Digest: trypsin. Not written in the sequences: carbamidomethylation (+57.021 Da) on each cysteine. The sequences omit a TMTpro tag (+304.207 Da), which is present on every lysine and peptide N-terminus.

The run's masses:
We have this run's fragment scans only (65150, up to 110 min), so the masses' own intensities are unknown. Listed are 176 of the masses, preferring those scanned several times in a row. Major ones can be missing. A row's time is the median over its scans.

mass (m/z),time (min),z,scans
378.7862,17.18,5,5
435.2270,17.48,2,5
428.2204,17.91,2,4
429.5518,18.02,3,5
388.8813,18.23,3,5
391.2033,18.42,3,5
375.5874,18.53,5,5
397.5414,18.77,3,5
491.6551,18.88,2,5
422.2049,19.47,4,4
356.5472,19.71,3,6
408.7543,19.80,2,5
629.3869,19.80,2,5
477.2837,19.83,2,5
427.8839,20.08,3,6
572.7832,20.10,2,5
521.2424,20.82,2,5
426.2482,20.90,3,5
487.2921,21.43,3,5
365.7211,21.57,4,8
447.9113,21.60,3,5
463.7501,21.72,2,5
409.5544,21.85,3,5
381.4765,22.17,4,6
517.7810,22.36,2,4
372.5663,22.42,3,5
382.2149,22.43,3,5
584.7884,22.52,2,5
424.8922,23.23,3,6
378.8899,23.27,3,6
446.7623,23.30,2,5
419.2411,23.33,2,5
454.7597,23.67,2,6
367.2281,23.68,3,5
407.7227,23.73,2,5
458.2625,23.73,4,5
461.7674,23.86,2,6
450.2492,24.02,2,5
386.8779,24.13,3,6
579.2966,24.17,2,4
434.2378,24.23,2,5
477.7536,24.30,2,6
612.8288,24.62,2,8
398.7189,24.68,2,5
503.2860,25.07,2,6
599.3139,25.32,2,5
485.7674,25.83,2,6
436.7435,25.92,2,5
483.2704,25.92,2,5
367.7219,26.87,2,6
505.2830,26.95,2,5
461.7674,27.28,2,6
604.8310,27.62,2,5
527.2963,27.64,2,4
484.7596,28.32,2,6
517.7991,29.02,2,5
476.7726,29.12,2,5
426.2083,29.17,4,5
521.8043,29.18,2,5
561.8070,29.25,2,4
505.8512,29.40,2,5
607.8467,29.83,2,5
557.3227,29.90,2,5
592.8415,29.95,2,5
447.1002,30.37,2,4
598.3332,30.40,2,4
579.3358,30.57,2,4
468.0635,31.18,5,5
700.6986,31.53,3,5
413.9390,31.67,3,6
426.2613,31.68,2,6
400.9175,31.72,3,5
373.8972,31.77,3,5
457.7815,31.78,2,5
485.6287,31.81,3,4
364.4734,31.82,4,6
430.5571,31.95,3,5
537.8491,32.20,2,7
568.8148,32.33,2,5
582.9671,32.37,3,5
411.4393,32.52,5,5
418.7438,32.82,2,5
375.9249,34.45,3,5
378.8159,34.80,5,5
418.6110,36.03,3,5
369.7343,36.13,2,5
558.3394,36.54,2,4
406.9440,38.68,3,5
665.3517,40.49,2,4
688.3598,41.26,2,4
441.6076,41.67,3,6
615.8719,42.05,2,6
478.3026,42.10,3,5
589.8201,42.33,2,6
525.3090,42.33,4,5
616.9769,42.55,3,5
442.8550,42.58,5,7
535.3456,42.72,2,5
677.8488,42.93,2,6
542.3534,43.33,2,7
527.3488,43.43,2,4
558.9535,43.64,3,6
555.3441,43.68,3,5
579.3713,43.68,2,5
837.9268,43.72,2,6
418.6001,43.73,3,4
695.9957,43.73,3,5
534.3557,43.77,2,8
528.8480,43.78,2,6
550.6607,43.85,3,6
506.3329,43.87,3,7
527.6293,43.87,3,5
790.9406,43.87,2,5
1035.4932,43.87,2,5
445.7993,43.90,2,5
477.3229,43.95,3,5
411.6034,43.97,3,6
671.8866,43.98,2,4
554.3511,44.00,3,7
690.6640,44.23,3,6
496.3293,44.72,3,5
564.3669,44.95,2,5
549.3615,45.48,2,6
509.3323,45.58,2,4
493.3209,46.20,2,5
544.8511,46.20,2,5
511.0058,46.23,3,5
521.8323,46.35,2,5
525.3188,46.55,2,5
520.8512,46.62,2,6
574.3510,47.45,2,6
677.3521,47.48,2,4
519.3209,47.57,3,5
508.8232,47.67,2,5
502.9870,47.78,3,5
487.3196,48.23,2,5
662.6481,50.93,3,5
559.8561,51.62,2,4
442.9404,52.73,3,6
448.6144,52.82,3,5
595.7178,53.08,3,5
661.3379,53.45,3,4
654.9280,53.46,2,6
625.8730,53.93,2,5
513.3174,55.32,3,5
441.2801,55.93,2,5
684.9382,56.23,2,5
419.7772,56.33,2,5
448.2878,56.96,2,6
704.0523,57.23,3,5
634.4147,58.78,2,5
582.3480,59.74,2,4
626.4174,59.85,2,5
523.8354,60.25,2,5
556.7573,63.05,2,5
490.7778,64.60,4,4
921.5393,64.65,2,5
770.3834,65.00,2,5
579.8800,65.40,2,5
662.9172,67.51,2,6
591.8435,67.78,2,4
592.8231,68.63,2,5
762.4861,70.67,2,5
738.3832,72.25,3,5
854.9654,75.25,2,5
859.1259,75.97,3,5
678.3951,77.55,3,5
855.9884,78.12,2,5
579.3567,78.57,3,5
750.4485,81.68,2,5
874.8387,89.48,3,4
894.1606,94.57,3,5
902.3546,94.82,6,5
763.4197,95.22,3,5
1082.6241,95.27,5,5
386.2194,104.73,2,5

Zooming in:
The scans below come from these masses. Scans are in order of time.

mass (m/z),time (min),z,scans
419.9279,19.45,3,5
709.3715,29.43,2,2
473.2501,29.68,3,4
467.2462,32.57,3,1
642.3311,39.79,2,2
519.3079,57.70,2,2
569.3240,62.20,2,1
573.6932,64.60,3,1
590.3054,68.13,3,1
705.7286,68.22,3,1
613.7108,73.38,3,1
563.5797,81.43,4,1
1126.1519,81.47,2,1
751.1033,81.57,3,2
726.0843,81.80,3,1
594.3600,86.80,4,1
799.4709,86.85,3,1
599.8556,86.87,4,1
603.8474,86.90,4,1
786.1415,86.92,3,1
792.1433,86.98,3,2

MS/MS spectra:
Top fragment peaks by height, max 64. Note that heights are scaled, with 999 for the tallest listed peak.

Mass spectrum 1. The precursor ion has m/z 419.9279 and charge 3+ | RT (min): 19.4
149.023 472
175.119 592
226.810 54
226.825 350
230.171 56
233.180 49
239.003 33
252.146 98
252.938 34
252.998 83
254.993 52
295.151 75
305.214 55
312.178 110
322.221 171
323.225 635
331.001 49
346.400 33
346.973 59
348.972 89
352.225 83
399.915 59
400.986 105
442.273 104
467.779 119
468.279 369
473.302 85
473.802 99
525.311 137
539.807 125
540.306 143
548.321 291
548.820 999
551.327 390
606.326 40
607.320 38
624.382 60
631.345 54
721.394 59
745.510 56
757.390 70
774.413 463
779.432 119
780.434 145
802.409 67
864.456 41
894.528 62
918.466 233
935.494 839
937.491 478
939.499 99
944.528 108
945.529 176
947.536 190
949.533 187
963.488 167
Rank 1: no peptide assigned

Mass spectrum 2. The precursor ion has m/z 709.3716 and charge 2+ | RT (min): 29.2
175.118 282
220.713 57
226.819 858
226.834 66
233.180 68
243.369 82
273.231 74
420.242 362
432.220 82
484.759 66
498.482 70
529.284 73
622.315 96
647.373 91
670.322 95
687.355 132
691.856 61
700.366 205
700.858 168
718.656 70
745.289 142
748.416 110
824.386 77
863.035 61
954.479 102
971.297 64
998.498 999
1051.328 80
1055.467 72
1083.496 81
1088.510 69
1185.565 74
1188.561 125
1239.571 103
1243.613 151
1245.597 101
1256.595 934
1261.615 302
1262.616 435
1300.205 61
Rank 1: DGIGTHTAADR
Posterior probability: 0.95
Interpreted peaks: 175.118 y1, 420.242 b1, 432.220 y4, 484.759 b7-H2O 2+, 529.284 b8 2+, 622.315 b10 2+, 647.373 b4, 670.322 y6, 700.366 parent-H2O 2+, 700.858 parent-NH3 2+, 748.416 b5, 998.498 y10, 1243.613 b10

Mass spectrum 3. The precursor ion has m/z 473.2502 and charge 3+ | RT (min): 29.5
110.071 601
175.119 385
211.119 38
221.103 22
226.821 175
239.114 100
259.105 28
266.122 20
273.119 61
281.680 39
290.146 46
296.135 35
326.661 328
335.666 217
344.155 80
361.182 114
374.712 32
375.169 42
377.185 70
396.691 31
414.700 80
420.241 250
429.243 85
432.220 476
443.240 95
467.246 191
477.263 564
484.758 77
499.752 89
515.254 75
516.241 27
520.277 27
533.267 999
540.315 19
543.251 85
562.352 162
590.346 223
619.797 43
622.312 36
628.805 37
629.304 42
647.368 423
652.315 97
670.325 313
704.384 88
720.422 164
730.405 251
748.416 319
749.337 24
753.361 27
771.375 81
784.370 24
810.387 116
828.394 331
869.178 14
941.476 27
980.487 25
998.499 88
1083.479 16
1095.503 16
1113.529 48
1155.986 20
Same neutral mass as scan 2, at another charge and at about the same time. Shared peaks include that scan's b1, b4, b5, b10 2+, y1, y4, y6 and y10.
Rank 1: DGIGTHTAADR
Posterior probability: 0.99
Interpreted peaks: 110.071 immonium H, 175.119 y1, 211.119 int. TH-CO, 221.103 int. TH-H2O, 239.114 int. TH, 273.119 y2-NH3, 290.146 y2, 296.135 int. GTH, 326.661 y6-H2O 2+, 335.666 y6 2+, 344.155 y3-NH3, 361.182 y3, 377.185 y7-H2O 2+, 414.700 y8 2+, 420.241 b1, 432.220 y4, 443.240 b6 2+, 467.246 parent-H2O 3+, 477.263 b2, 484.758 b7-H2O 2+, 499.752 y10 2+, 515.254 y5-H2O, 516.241 y5-NH3, 520.277 b8-H2O 2+, 533.267 y5, 562.352 a3, 590.346 b3, 622.312 b10 2+, 647.368 b4, 652.315 y6-H2O, 670.325 y6, 720.422 a5, 730.405 b5-H2O, 748.416 b5, 753.361 y7-H2O, 771.375 y7, 810.387 y8-H2O, 828.394 y8, 941.476 y9, 980.487 y10-H2O, 998.499 y10

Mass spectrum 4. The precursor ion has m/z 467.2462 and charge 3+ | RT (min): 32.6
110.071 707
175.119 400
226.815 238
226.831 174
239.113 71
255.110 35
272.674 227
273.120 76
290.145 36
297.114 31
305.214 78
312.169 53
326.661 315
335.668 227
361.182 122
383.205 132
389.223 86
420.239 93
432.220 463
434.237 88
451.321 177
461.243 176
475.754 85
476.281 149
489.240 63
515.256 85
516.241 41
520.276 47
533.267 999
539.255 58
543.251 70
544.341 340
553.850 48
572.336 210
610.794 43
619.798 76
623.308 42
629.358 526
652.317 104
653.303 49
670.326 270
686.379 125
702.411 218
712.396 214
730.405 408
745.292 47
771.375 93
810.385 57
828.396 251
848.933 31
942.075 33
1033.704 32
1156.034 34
Rank 1: D[Dehydrated]GIGTHTAADR
Posterior probability: 0.45
Interpreted peaks: 110.071 immonium H, 175.119 y1, 239.113 int. TH, 273.120 y2-NH3, 290.145 y2, 305.214 intact tag, 326.661 y6-H2O 2+, 335.668 y6 2+, 361.182 y3, 432.220 y4, 434.237 b6 2+, 461.243 parent-H2O 3+, 475.754 b7-H2O 2+, 515.256 y5-H2O, 516.241 y5-NH3, 520.276 b8 2+, 533.267 y5, 544.341 a3, 572.336 b3, 629.358 b4, 652.317 y6-H2O, 653.303 y6-NH3, 670.326 y6, 702.411 a5, 712.396 b5-H2O, 730.405 b5, 771.375 y7, 810.385 y8-H2O, 828.396 y8

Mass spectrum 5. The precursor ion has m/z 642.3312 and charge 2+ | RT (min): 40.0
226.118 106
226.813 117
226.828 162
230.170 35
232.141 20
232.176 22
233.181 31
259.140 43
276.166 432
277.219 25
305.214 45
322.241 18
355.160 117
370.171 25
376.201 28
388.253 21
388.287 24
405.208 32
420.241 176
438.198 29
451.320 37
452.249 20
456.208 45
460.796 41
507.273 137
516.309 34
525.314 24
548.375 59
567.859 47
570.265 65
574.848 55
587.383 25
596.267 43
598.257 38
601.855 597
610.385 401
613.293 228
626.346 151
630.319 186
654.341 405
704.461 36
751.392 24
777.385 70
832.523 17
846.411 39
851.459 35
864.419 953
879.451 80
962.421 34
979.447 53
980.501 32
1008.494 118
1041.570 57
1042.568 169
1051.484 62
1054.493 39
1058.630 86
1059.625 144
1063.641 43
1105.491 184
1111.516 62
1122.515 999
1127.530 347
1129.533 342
Rank 1: DSFPQETR
Posterior probability: 0.99
Interpreted peaks: 259.140 y2-NH3, 276.166 y2, 305.214 intact tag, 355.160 int. PQE, 405.208 y3, 420.241 b1, 456.208 int. PQET, 507.273 b2, 613.293 y5-NH3, 626.346 a3, 630.319 y5, 654.341 b3, 751.392 b4, 777.385 y6, 846.411 y7-H2O, 851.459 a5, 864.419 y7, 879.451 b5, 980.501 a6, 1008.494 b6

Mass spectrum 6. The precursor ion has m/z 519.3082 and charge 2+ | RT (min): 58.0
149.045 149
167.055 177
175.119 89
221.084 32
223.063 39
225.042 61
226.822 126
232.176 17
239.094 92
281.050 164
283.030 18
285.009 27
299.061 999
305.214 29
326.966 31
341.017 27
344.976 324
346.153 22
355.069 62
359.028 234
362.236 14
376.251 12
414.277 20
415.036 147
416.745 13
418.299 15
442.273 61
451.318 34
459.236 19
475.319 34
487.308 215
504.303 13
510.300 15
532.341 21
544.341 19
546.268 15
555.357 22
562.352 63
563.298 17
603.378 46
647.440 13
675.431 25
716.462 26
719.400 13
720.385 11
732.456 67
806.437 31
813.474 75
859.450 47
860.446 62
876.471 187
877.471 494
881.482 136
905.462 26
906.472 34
Rank 1: GLSLGMR
Posterior probability: 0.90
Interpreted peaks: 175.119 y1, 305.214 intact tag, 346.153 y3-NH3, 362.236 b1, 459.236 y4-NH3, 475.319 b2, 510.300 parent-H2O 2+, 544.341 b3-H2O, 546.268 y5-NH3, 562.352 b3, 563.298 y5, 647.440 a4, 675.431 b4, 732.456 b5

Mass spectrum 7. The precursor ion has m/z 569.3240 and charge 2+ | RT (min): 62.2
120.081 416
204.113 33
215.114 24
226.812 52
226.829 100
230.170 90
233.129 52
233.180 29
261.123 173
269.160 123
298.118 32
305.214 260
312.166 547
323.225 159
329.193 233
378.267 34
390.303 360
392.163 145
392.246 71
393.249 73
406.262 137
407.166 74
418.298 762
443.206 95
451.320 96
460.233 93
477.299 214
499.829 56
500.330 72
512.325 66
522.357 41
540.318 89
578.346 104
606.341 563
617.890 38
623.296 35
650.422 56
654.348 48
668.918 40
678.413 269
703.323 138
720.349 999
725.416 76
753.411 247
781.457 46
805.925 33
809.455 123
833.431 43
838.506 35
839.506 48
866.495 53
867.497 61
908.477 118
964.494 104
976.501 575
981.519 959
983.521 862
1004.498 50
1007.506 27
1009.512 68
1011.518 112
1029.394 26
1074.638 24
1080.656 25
Rank 1: IPYMPGR
Posterior probability: 0.50
Interpreted peaks: 215.114 y2-NH3, 305.214 intact tag, 312.166 y3-NH3, 329.193 y3, 390.303 a1, 392.163 int. PYM, 418.298 b1, 443.206 y4-NH3, 460.233 y4, 623.296 y5, 650.422 a3, 678.413 b3, 703.323 y6-NH3, 720.349 y6, 781.457 a4, 809.455 b4

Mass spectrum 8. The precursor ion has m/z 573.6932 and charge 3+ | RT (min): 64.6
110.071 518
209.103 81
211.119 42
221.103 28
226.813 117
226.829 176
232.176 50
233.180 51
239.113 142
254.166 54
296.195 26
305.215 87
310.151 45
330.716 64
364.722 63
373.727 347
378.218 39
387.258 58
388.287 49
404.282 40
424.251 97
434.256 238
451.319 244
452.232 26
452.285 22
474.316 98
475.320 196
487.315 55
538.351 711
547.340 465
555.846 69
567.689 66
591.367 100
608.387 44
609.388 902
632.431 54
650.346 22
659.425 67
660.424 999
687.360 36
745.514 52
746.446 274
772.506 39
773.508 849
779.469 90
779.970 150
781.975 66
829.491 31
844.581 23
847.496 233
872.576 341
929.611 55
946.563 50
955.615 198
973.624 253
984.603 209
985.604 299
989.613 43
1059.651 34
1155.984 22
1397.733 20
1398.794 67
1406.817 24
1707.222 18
Rank 1: EILLVTHASK
Posterior probability: 0.99
Interpreted peaks: 110.071 immonium H, 209.103 int. HA, 211.119 int. TH-CO, 221.103 int. TH-H2O, 239.113 int. TH, 296.195 y3-H2O 2+, 305.215 intact tag, 310.151 int. THA, 364.722 y4-H2O 2+, 373.727 y4 2+, 424.251 y5 2+, 434.256 b1, 451.319 y1, 538.351 y2, 547.340 b2, 555.846 b7 2+, 567.689 parent-H2O 3+, 591.367 b8 2+, 609.388 y3, 632.431 a3, 660.424 b3, 745.514 a4, 746.446 y4, 773.508 b4, 829.491 y5-H2O, 844.581 a5, 847.496 y5, 872.576 b5, 946.563 y6, 955.615 b6-H2O, 973.624 b6, 1059.651 y7

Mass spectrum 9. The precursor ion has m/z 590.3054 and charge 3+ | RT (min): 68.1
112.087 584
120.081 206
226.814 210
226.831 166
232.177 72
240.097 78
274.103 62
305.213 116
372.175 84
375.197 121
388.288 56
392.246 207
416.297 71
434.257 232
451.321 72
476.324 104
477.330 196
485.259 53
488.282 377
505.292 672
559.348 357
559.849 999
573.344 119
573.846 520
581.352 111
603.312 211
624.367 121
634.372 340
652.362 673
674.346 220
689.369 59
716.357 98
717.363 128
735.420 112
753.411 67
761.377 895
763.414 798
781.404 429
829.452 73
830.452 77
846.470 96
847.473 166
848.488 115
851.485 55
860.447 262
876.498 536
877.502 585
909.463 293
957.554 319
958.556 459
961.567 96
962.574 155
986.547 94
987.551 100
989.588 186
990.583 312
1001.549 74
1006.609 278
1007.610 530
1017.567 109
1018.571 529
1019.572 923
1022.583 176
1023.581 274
Rank 1: EAFEQVSADIAER
Posterior probability: 0.99
Interpreted peaks: 112.087 immonium R-NH3, 120.081 immonium F, 274.103 int. SAD, 305.213 intact tag, 375.197 y3, 434.257 b1, 488.282 y4, 505.292 b2, 603.312 y5, 624.367 a3, 652.362 b3, 674.346 y6, 753.411 a4, 761.377 y7, 781.404 b4, 860.447 y8, 909.463 b5

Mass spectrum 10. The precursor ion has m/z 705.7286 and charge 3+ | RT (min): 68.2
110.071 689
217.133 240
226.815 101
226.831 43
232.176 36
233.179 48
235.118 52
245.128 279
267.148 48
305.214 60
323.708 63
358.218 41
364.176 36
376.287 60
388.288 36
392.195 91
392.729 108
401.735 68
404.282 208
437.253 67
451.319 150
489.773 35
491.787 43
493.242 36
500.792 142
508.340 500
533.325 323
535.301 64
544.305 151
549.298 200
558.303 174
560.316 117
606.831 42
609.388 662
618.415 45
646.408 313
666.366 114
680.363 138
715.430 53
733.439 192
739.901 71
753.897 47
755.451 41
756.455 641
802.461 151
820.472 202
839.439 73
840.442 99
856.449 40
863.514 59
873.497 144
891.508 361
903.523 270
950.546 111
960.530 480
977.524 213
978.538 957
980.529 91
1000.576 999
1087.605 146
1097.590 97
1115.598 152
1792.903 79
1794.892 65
Rank 1: VEISSASHPFFTGK
Posterior probability: 0.99
Interpreted peaks: 110.071 immonium H, 217.133 int. PF-CO, 235.118 int. HP, 245.128 int. PF, 305.214 intact tag, 376.287 a1, 392.195 int. PFF, 404.282 b1, 451.319 y1, 491.787 y6-H2O 2+, 493.242 int. PFFT, 500.792 y6 2+, 508.340 y2, 533.325 b2, 549.298 b8-H2O 2+, 558.303 b8 2+, 560.316 y7-H2O 2+, 606.831 b9 2+, 609.388 y3, 618.415 a3, 646.408 b3, 680.363 b10 2+, 715.430 b4-H2O, 733.439 b4, 753.897 b11 2+, 756.455 y4, 802.461 b5-H2O, 820.472 b5, 856.449 y13 2+, 863.514 a6, 873.497 b6-H2O, 891.508 b6, 903.523 y5, 950.546 a7, 960.530 b7-H2O, 978.538 b7, 1000.576 y6, 1087.605 a8, 1097.590 b8-H2O, 1115.598 b8

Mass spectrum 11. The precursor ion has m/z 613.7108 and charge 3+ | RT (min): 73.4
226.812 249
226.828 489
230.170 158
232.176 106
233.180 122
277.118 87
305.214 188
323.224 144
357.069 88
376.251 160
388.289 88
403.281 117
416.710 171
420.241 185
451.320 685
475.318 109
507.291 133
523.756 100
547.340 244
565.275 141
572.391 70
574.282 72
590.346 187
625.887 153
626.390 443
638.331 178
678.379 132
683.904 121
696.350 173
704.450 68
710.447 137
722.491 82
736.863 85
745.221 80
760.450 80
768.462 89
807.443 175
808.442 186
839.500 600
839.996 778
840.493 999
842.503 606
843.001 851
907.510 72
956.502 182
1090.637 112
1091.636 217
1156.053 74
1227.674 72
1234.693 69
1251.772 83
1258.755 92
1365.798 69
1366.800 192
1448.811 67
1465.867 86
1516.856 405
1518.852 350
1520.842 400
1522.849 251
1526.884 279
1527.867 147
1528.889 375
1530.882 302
Rank 1: DFEFLKK
Posterior probability: 0.45
Interpreted peaks: 305.214 intact tag, 420.241 b1, 451.320 y1, 572.391 y4 2+, 696.350 b3, 710.447 y6 2+, 956.502 b5

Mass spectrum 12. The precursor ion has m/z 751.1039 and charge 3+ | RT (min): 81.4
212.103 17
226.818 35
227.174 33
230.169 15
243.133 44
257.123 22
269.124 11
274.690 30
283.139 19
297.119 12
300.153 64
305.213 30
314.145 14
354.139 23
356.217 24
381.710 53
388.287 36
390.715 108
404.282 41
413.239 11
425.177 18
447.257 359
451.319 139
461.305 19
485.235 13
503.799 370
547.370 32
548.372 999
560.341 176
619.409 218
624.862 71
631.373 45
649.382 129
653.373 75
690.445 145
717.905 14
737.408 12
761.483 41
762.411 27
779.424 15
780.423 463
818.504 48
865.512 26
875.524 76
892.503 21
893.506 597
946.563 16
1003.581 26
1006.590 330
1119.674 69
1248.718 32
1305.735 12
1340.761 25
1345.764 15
Rank 1: VGSTMIILEGAGGAAAPK
Posterior probability: 0.99
Interpreted peaks: 227.174 int. II, 243.133 int. LE, 257.123 int. AGGA, 274.690 y2 2+, 300.153 int. LEG, 305.213 intact tag, 356.217 int. ILE, 404.282 b1, 413.239 int. ILEG, 451.319 y1, 461.305 b2, 548.372 y2, 619.409 y3, 631.373 b4-H2O, 649.382 b4, 690.445 y4, 761.483 y5, 762.411 b5-H2O, 780.423 b5, 818.504 y6, 865.512 a6, 875.524 y7, 893.506 b6, 946.563 y8, 1003.581 y9, 1006.590 b7, 1119.674 b8, 1248.718 b9, 1305.735 b10

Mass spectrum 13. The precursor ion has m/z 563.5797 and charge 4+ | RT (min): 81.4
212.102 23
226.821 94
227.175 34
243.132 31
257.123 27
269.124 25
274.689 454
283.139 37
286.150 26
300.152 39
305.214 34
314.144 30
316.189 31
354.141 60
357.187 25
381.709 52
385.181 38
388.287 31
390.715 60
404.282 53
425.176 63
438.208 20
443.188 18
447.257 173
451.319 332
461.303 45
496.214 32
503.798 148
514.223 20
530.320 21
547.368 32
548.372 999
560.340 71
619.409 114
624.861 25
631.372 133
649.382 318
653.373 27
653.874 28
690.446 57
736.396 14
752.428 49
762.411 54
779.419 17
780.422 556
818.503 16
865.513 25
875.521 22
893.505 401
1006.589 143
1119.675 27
The same neutral mass as scan 12, at another charge and at about the same time. Recurring here: scan 12's b8, y1, y2, y2 2+, y3, y4, y6 and y7.
Rank 1: VGSTMIILEGAGGAAAPK
Posterior probability: 0.99
Interpreted peaks: 227.175 int. II, 243.132 int. LE, 257.123 int. AGGA, 274.689 y2 2+, 300.152 int. LEG, 305.214 intact tag, 404.282 b1, 451.319 y1, 461.303 b2, 530.320 b3-H2O, 548.372 y2, 619.409 y3, 631.372 b4-H2O, 649.382 b4, 690.446 y4, 752.428 a5, 762.411 b5-H2O, 780.422 b5, 818.503 y6, 865.513 a6, 875.521 y7, 893.505 b6, 1006.589 b7, 1119.675 b8

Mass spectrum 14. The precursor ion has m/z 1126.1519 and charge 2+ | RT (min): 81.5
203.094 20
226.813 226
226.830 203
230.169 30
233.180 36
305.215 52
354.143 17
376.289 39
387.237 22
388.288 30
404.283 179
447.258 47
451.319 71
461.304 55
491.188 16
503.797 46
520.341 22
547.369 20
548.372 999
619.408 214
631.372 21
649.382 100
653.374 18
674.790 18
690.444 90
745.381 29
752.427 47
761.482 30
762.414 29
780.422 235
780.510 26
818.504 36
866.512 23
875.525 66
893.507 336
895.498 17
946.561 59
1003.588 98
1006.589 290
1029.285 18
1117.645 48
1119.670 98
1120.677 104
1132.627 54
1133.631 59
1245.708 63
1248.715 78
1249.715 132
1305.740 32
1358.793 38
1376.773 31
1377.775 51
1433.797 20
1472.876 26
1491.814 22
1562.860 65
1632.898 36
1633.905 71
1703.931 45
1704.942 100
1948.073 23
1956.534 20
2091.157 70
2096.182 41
Same neutral mass as scan 13, in a different charge state and at about the same time. The peaks in common include scan 13's b7, b8, y1, y2, y3, y4, y6 and y7.
Rank 1: VGSTMIILEGAGGAAAPK
Posterior probability: 0.99
Interpreted peaks: 305.215 intact tag, 376.289 a1, 404.283 b1, 451.319 y1, 461.304 b2, 520.341 a3, 548.372 y2, 619.408 y3, 631.372 b4-H2O, 649.382 b4, 690.444 y4, 752.427 a5, 761.482 y5, 762.414 b5-H2O, 780.422 b5, 818.504 y6, 875.525 y7, 893.507 b6, 946.561 y8, 1003.588 y9, 1006.589 b7, 1117.645 parent-NH3 2+, 1119.670 b8, 1120.677 b8 iso1, 1132.627 y10, 1133.631 y10 iso1, 1245.708 y11, 1248.715 b9, 1305.740 b10, 1358.793 y12, 1376.773 b11, 1377.775 b11 iso1, 1433.797 b12, 1632.898 b15, 1633.905 b15 iso1, 1703.931 b16

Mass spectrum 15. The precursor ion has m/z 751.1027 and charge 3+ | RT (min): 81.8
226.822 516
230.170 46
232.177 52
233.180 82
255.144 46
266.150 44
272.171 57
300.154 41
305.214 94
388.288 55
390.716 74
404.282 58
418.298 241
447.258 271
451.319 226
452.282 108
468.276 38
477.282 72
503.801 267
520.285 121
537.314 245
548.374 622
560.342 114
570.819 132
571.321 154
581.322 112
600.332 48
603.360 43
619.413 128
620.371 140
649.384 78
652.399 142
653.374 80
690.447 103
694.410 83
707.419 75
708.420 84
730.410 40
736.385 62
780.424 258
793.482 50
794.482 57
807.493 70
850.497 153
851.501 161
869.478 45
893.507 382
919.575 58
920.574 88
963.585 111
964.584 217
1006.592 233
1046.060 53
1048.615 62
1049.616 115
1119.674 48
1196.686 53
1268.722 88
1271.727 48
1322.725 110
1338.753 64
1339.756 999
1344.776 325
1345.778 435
Same neutral mass as scan 14, at another charge and at about the same time. The peaks in common include scan 14's b5, b6, b7, b8, y1, y2, y3 and y4.
Rank 1: VGSTMIILEGAGGAAAPK
Posterior probability: 0.99
Interpreted peaks: 300.154 int. LEG, 305.214 intact tag, 404.282 b1, 451.319 y1, 548.374 y2, 619.413 y3, 649.384 b4, 690.447 y4, 780.424 b5, 893.507 b6, 1006.592 b7, 1119.674 b8
Probable second peptide in the scan: FELVGIPPAPR/2 at m/z 750.45, with 272.171 y2, 537.314 y5, 581.322 b2, 694.410 b3, 707.419 y7, 793.482 b4, 850.497 b5, 919.575 y9, 963.585 b6, 1048.615 y10

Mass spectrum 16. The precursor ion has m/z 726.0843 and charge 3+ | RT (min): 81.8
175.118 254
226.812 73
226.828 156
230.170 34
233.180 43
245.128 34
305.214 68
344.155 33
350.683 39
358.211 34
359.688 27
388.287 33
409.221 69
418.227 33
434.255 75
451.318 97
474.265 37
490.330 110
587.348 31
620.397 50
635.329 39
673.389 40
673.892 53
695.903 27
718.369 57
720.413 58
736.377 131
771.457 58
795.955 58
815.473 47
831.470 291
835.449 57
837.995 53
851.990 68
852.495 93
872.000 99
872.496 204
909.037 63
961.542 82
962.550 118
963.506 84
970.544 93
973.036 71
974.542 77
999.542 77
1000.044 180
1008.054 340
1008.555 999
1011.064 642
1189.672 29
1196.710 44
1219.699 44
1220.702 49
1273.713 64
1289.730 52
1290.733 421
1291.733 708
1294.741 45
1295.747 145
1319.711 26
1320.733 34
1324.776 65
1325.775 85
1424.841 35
Rank 1: ENSTVQLIRPFIIGER
Posterior probability: 0.99
Interpreted peaks: 175.118 y1, 305.214 intact tag, 344.155 y3-NH3, 358.211 int. PFI, 434.255 b1, 474.265 y4, 587.348 y5, 635.329 b3, 673.389 b9 2+, 673.892 b9 2+ iso1, 718.369 b4-H2O, 720.413 parent-NH3 3+, 736.377 b4, 771.457 y13 2+, 831.470 y7, 835.449 b5, 851.990 b12 2+, 852.495 b12 2+ iso1, 872.000 y15 2+, 872.496 y15 2+ iso1, 963.506 b6, 970.544 y8-NH3, 1189.672 b8, 1196.710 y10-NH3, 1324.776 y11-NH3, 1325.775 y11-NH3 iso1

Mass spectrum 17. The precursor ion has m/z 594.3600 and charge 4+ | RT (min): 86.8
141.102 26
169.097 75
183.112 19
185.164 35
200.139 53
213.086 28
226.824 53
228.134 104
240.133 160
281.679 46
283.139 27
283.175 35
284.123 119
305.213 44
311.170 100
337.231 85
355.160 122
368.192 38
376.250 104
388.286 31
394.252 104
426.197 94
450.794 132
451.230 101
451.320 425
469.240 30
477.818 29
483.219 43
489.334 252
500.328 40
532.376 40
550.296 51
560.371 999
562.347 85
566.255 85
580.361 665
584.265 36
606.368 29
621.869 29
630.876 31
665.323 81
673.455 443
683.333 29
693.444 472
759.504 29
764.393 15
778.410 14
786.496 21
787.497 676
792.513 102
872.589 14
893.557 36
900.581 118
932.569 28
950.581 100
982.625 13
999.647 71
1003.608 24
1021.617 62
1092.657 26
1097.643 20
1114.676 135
Rank 1: ALAINLVDPAAAGTVIEK
Posterior probability: 0.99
Interpreted peaks: 141.102 int. PA-CO, 169.097 int. PA, 200.139 int. IN-CO, 213.086 int. DP, 228.134 int. IN, 240.133 int. PAA, 281.679 y2-H2O 2+, 284.123 int. DPA, 305.213 intact tag, 311.170 int. PAAA, 355.160 int. DPAA, 368.192 int. PAAAG, 376.250 b1, 451.320 y1, 469.240 int. PAAAGT, 489.334 b2, 532.376 a3, 560.371 b3, 562.347 y2-H2O, 580.361 y2, 621.869 y10-H2O 2+, 630.876 y10 2+, 673.455 b4, 693.444 y3, 759.504 a5, 787.497 b5, 792.513 y4, 872.589 a6, 893.557 y5, 900.581 b6, 932.569 y6-H2O, 950.581 y6, 982.625 b7-NH3, 999.647 b7, 1003.608 y7-H2O, 1021.617 y7, 1092.657 y8, 1097.643 b8-NH3, 1114.676 b8

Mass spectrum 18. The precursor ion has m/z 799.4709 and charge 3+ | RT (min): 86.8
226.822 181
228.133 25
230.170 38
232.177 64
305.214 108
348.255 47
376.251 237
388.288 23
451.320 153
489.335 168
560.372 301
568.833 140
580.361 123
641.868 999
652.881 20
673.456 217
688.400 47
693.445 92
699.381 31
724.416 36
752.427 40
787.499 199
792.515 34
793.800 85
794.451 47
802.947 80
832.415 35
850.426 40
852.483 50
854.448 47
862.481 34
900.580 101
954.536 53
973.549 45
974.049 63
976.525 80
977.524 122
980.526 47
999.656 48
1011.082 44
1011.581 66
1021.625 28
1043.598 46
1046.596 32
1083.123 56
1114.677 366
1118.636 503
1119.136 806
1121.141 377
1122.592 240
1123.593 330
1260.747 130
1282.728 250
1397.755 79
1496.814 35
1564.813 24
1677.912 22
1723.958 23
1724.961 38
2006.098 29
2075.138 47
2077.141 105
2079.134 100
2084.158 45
Rank 1: no peptide assigned

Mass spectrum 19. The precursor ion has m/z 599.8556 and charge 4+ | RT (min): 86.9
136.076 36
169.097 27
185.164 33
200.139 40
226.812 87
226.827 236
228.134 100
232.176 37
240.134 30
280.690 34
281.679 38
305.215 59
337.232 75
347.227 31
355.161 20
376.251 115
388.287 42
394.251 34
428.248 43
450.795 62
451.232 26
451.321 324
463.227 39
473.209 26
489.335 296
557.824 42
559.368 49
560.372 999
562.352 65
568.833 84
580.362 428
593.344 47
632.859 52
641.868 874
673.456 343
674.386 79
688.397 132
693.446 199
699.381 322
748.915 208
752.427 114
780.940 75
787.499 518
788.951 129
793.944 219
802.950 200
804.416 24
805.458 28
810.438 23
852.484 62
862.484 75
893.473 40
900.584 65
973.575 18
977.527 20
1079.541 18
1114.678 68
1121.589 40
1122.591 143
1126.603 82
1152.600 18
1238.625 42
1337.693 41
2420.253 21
Rank 1: no confident match

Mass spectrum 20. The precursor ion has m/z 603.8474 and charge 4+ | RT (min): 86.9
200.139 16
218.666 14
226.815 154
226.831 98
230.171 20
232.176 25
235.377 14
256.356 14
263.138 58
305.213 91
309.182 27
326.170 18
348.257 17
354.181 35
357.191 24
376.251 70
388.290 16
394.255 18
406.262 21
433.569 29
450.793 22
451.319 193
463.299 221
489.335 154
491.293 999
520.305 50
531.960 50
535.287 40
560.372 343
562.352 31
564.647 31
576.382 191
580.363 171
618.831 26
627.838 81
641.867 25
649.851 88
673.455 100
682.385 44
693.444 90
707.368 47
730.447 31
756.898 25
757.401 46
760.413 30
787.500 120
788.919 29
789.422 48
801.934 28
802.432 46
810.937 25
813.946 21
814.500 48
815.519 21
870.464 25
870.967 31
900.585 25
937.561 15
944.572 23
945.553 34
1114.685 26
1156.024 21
Rank 1: no reliable match

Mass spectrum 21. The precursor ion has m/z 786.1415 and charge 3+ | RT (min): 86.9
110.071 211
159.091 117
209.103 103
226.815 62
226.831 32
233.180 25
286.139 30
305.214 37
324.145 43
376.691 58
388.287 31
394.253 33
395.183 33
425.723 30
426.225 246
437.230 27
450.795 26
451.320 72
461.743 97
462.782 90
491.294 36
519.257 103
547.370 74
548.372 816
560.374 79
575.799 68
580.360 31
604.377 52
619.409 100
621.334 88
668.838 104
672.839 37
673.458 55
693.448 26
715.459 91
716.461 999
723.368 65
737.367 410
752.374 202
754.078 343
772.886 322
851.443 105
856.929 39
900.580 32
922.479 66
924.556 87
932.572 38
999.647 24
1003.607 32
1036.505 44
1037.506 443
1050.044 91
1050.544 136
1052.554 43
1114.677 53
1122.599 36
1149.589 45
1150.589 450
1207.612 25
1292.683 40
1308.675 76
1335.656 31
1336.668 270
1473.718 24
Rank 1: ALAINLVDPAAAGT[Dehydrated]VIEK
Posterior probability: 0.35
Interpreted peaks: 305.214 intact tag, 451.320 y1, 560.374 b3, 580.360 y2, 673.458 b4, 693.448 y3, 900.580 b6, 932.572 y6, 999.647 b7, 1003.607 y7, 1114.677 b8

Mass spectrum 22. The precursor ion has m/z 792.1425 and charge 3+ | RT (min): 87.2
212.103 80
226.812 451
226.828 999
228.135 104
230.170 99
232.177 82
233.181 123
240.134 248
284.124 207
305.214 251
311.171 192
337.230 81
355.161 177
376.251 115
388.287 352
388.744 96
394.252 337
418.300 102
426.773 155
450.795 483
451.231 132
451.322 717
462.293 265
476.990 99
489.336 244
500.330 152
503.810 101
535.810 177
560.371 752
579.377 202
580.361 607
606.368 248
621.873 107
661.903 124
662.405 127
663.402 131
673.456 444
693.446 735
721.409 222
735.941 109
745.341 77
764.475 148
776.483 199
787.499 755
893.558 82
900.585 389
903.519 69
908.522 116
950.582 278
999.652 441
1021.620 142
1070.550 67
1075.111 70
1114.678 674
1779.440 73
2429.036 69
Same neutral mass as scan 17, at another charge and at about the same time. The peaks in common include that scan's b7, b8, y1, y2, y3, y5, y6 and y7.
Rank 1: ALAINLVDPAAAGTVIEK
Posterior probability: 0.99
Interpreted peaks: 228.135 int. IN, 240.134 int. PAA, 284.124 int. DPA, 305.214 intact tag, 311.171 int. PAAA, 355.161 int. DPAA, 376.251 b1, 451.322 y1, 489.336 b2, 560.371 b3, 580.361 y2, 621.873 y10-H2O 2+, 673.456 b4, 693.446 y3, 787.499 b5, 893.558 y5, 900.585 b6, 950.582 y6, 999.652 b7, 1021.620 y7, 1114.678 b8

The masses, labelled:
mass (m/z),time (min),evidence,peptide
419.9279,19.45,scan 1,no label
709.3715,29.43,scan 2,DGIGTHTAADR
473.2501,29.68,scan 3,DGIGTHTAADR
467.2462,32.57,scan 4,D[Dehydrated]GIGTHTAADR (only a guess)
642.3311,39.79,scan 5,DSFPQETR
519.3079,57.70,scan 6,GLSLGMR
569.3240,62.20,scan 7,IPYMPGR (uncertain)
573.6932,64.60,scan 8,EILLVTHASK
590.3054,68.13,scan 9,EAFEQVSADIAER
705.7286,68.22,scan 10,VEISSASHPFFTGK
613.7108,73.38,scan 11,DFEFLKK (only a guess)
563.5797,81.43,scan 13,VGSTMIILEGAGGAAAPK
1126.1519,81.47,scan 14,VGSTMIILEGAGGAAAPK
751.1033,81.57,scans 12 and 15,VGSTMIILEGAGGAAAPK
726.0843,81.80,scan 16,ENSTVQLIRPFIIGER
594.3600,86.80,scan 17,ALAINLVDPAAAGTVIEK
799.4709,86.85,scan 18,no label
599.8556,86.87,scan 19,no label
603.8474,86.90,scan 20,no label
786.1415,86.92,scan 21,ALAINLVDPAAAGT[Dehydrated]VIEK (only a guess)
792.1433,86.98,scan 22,ALAINLVDPAAAGTVIEK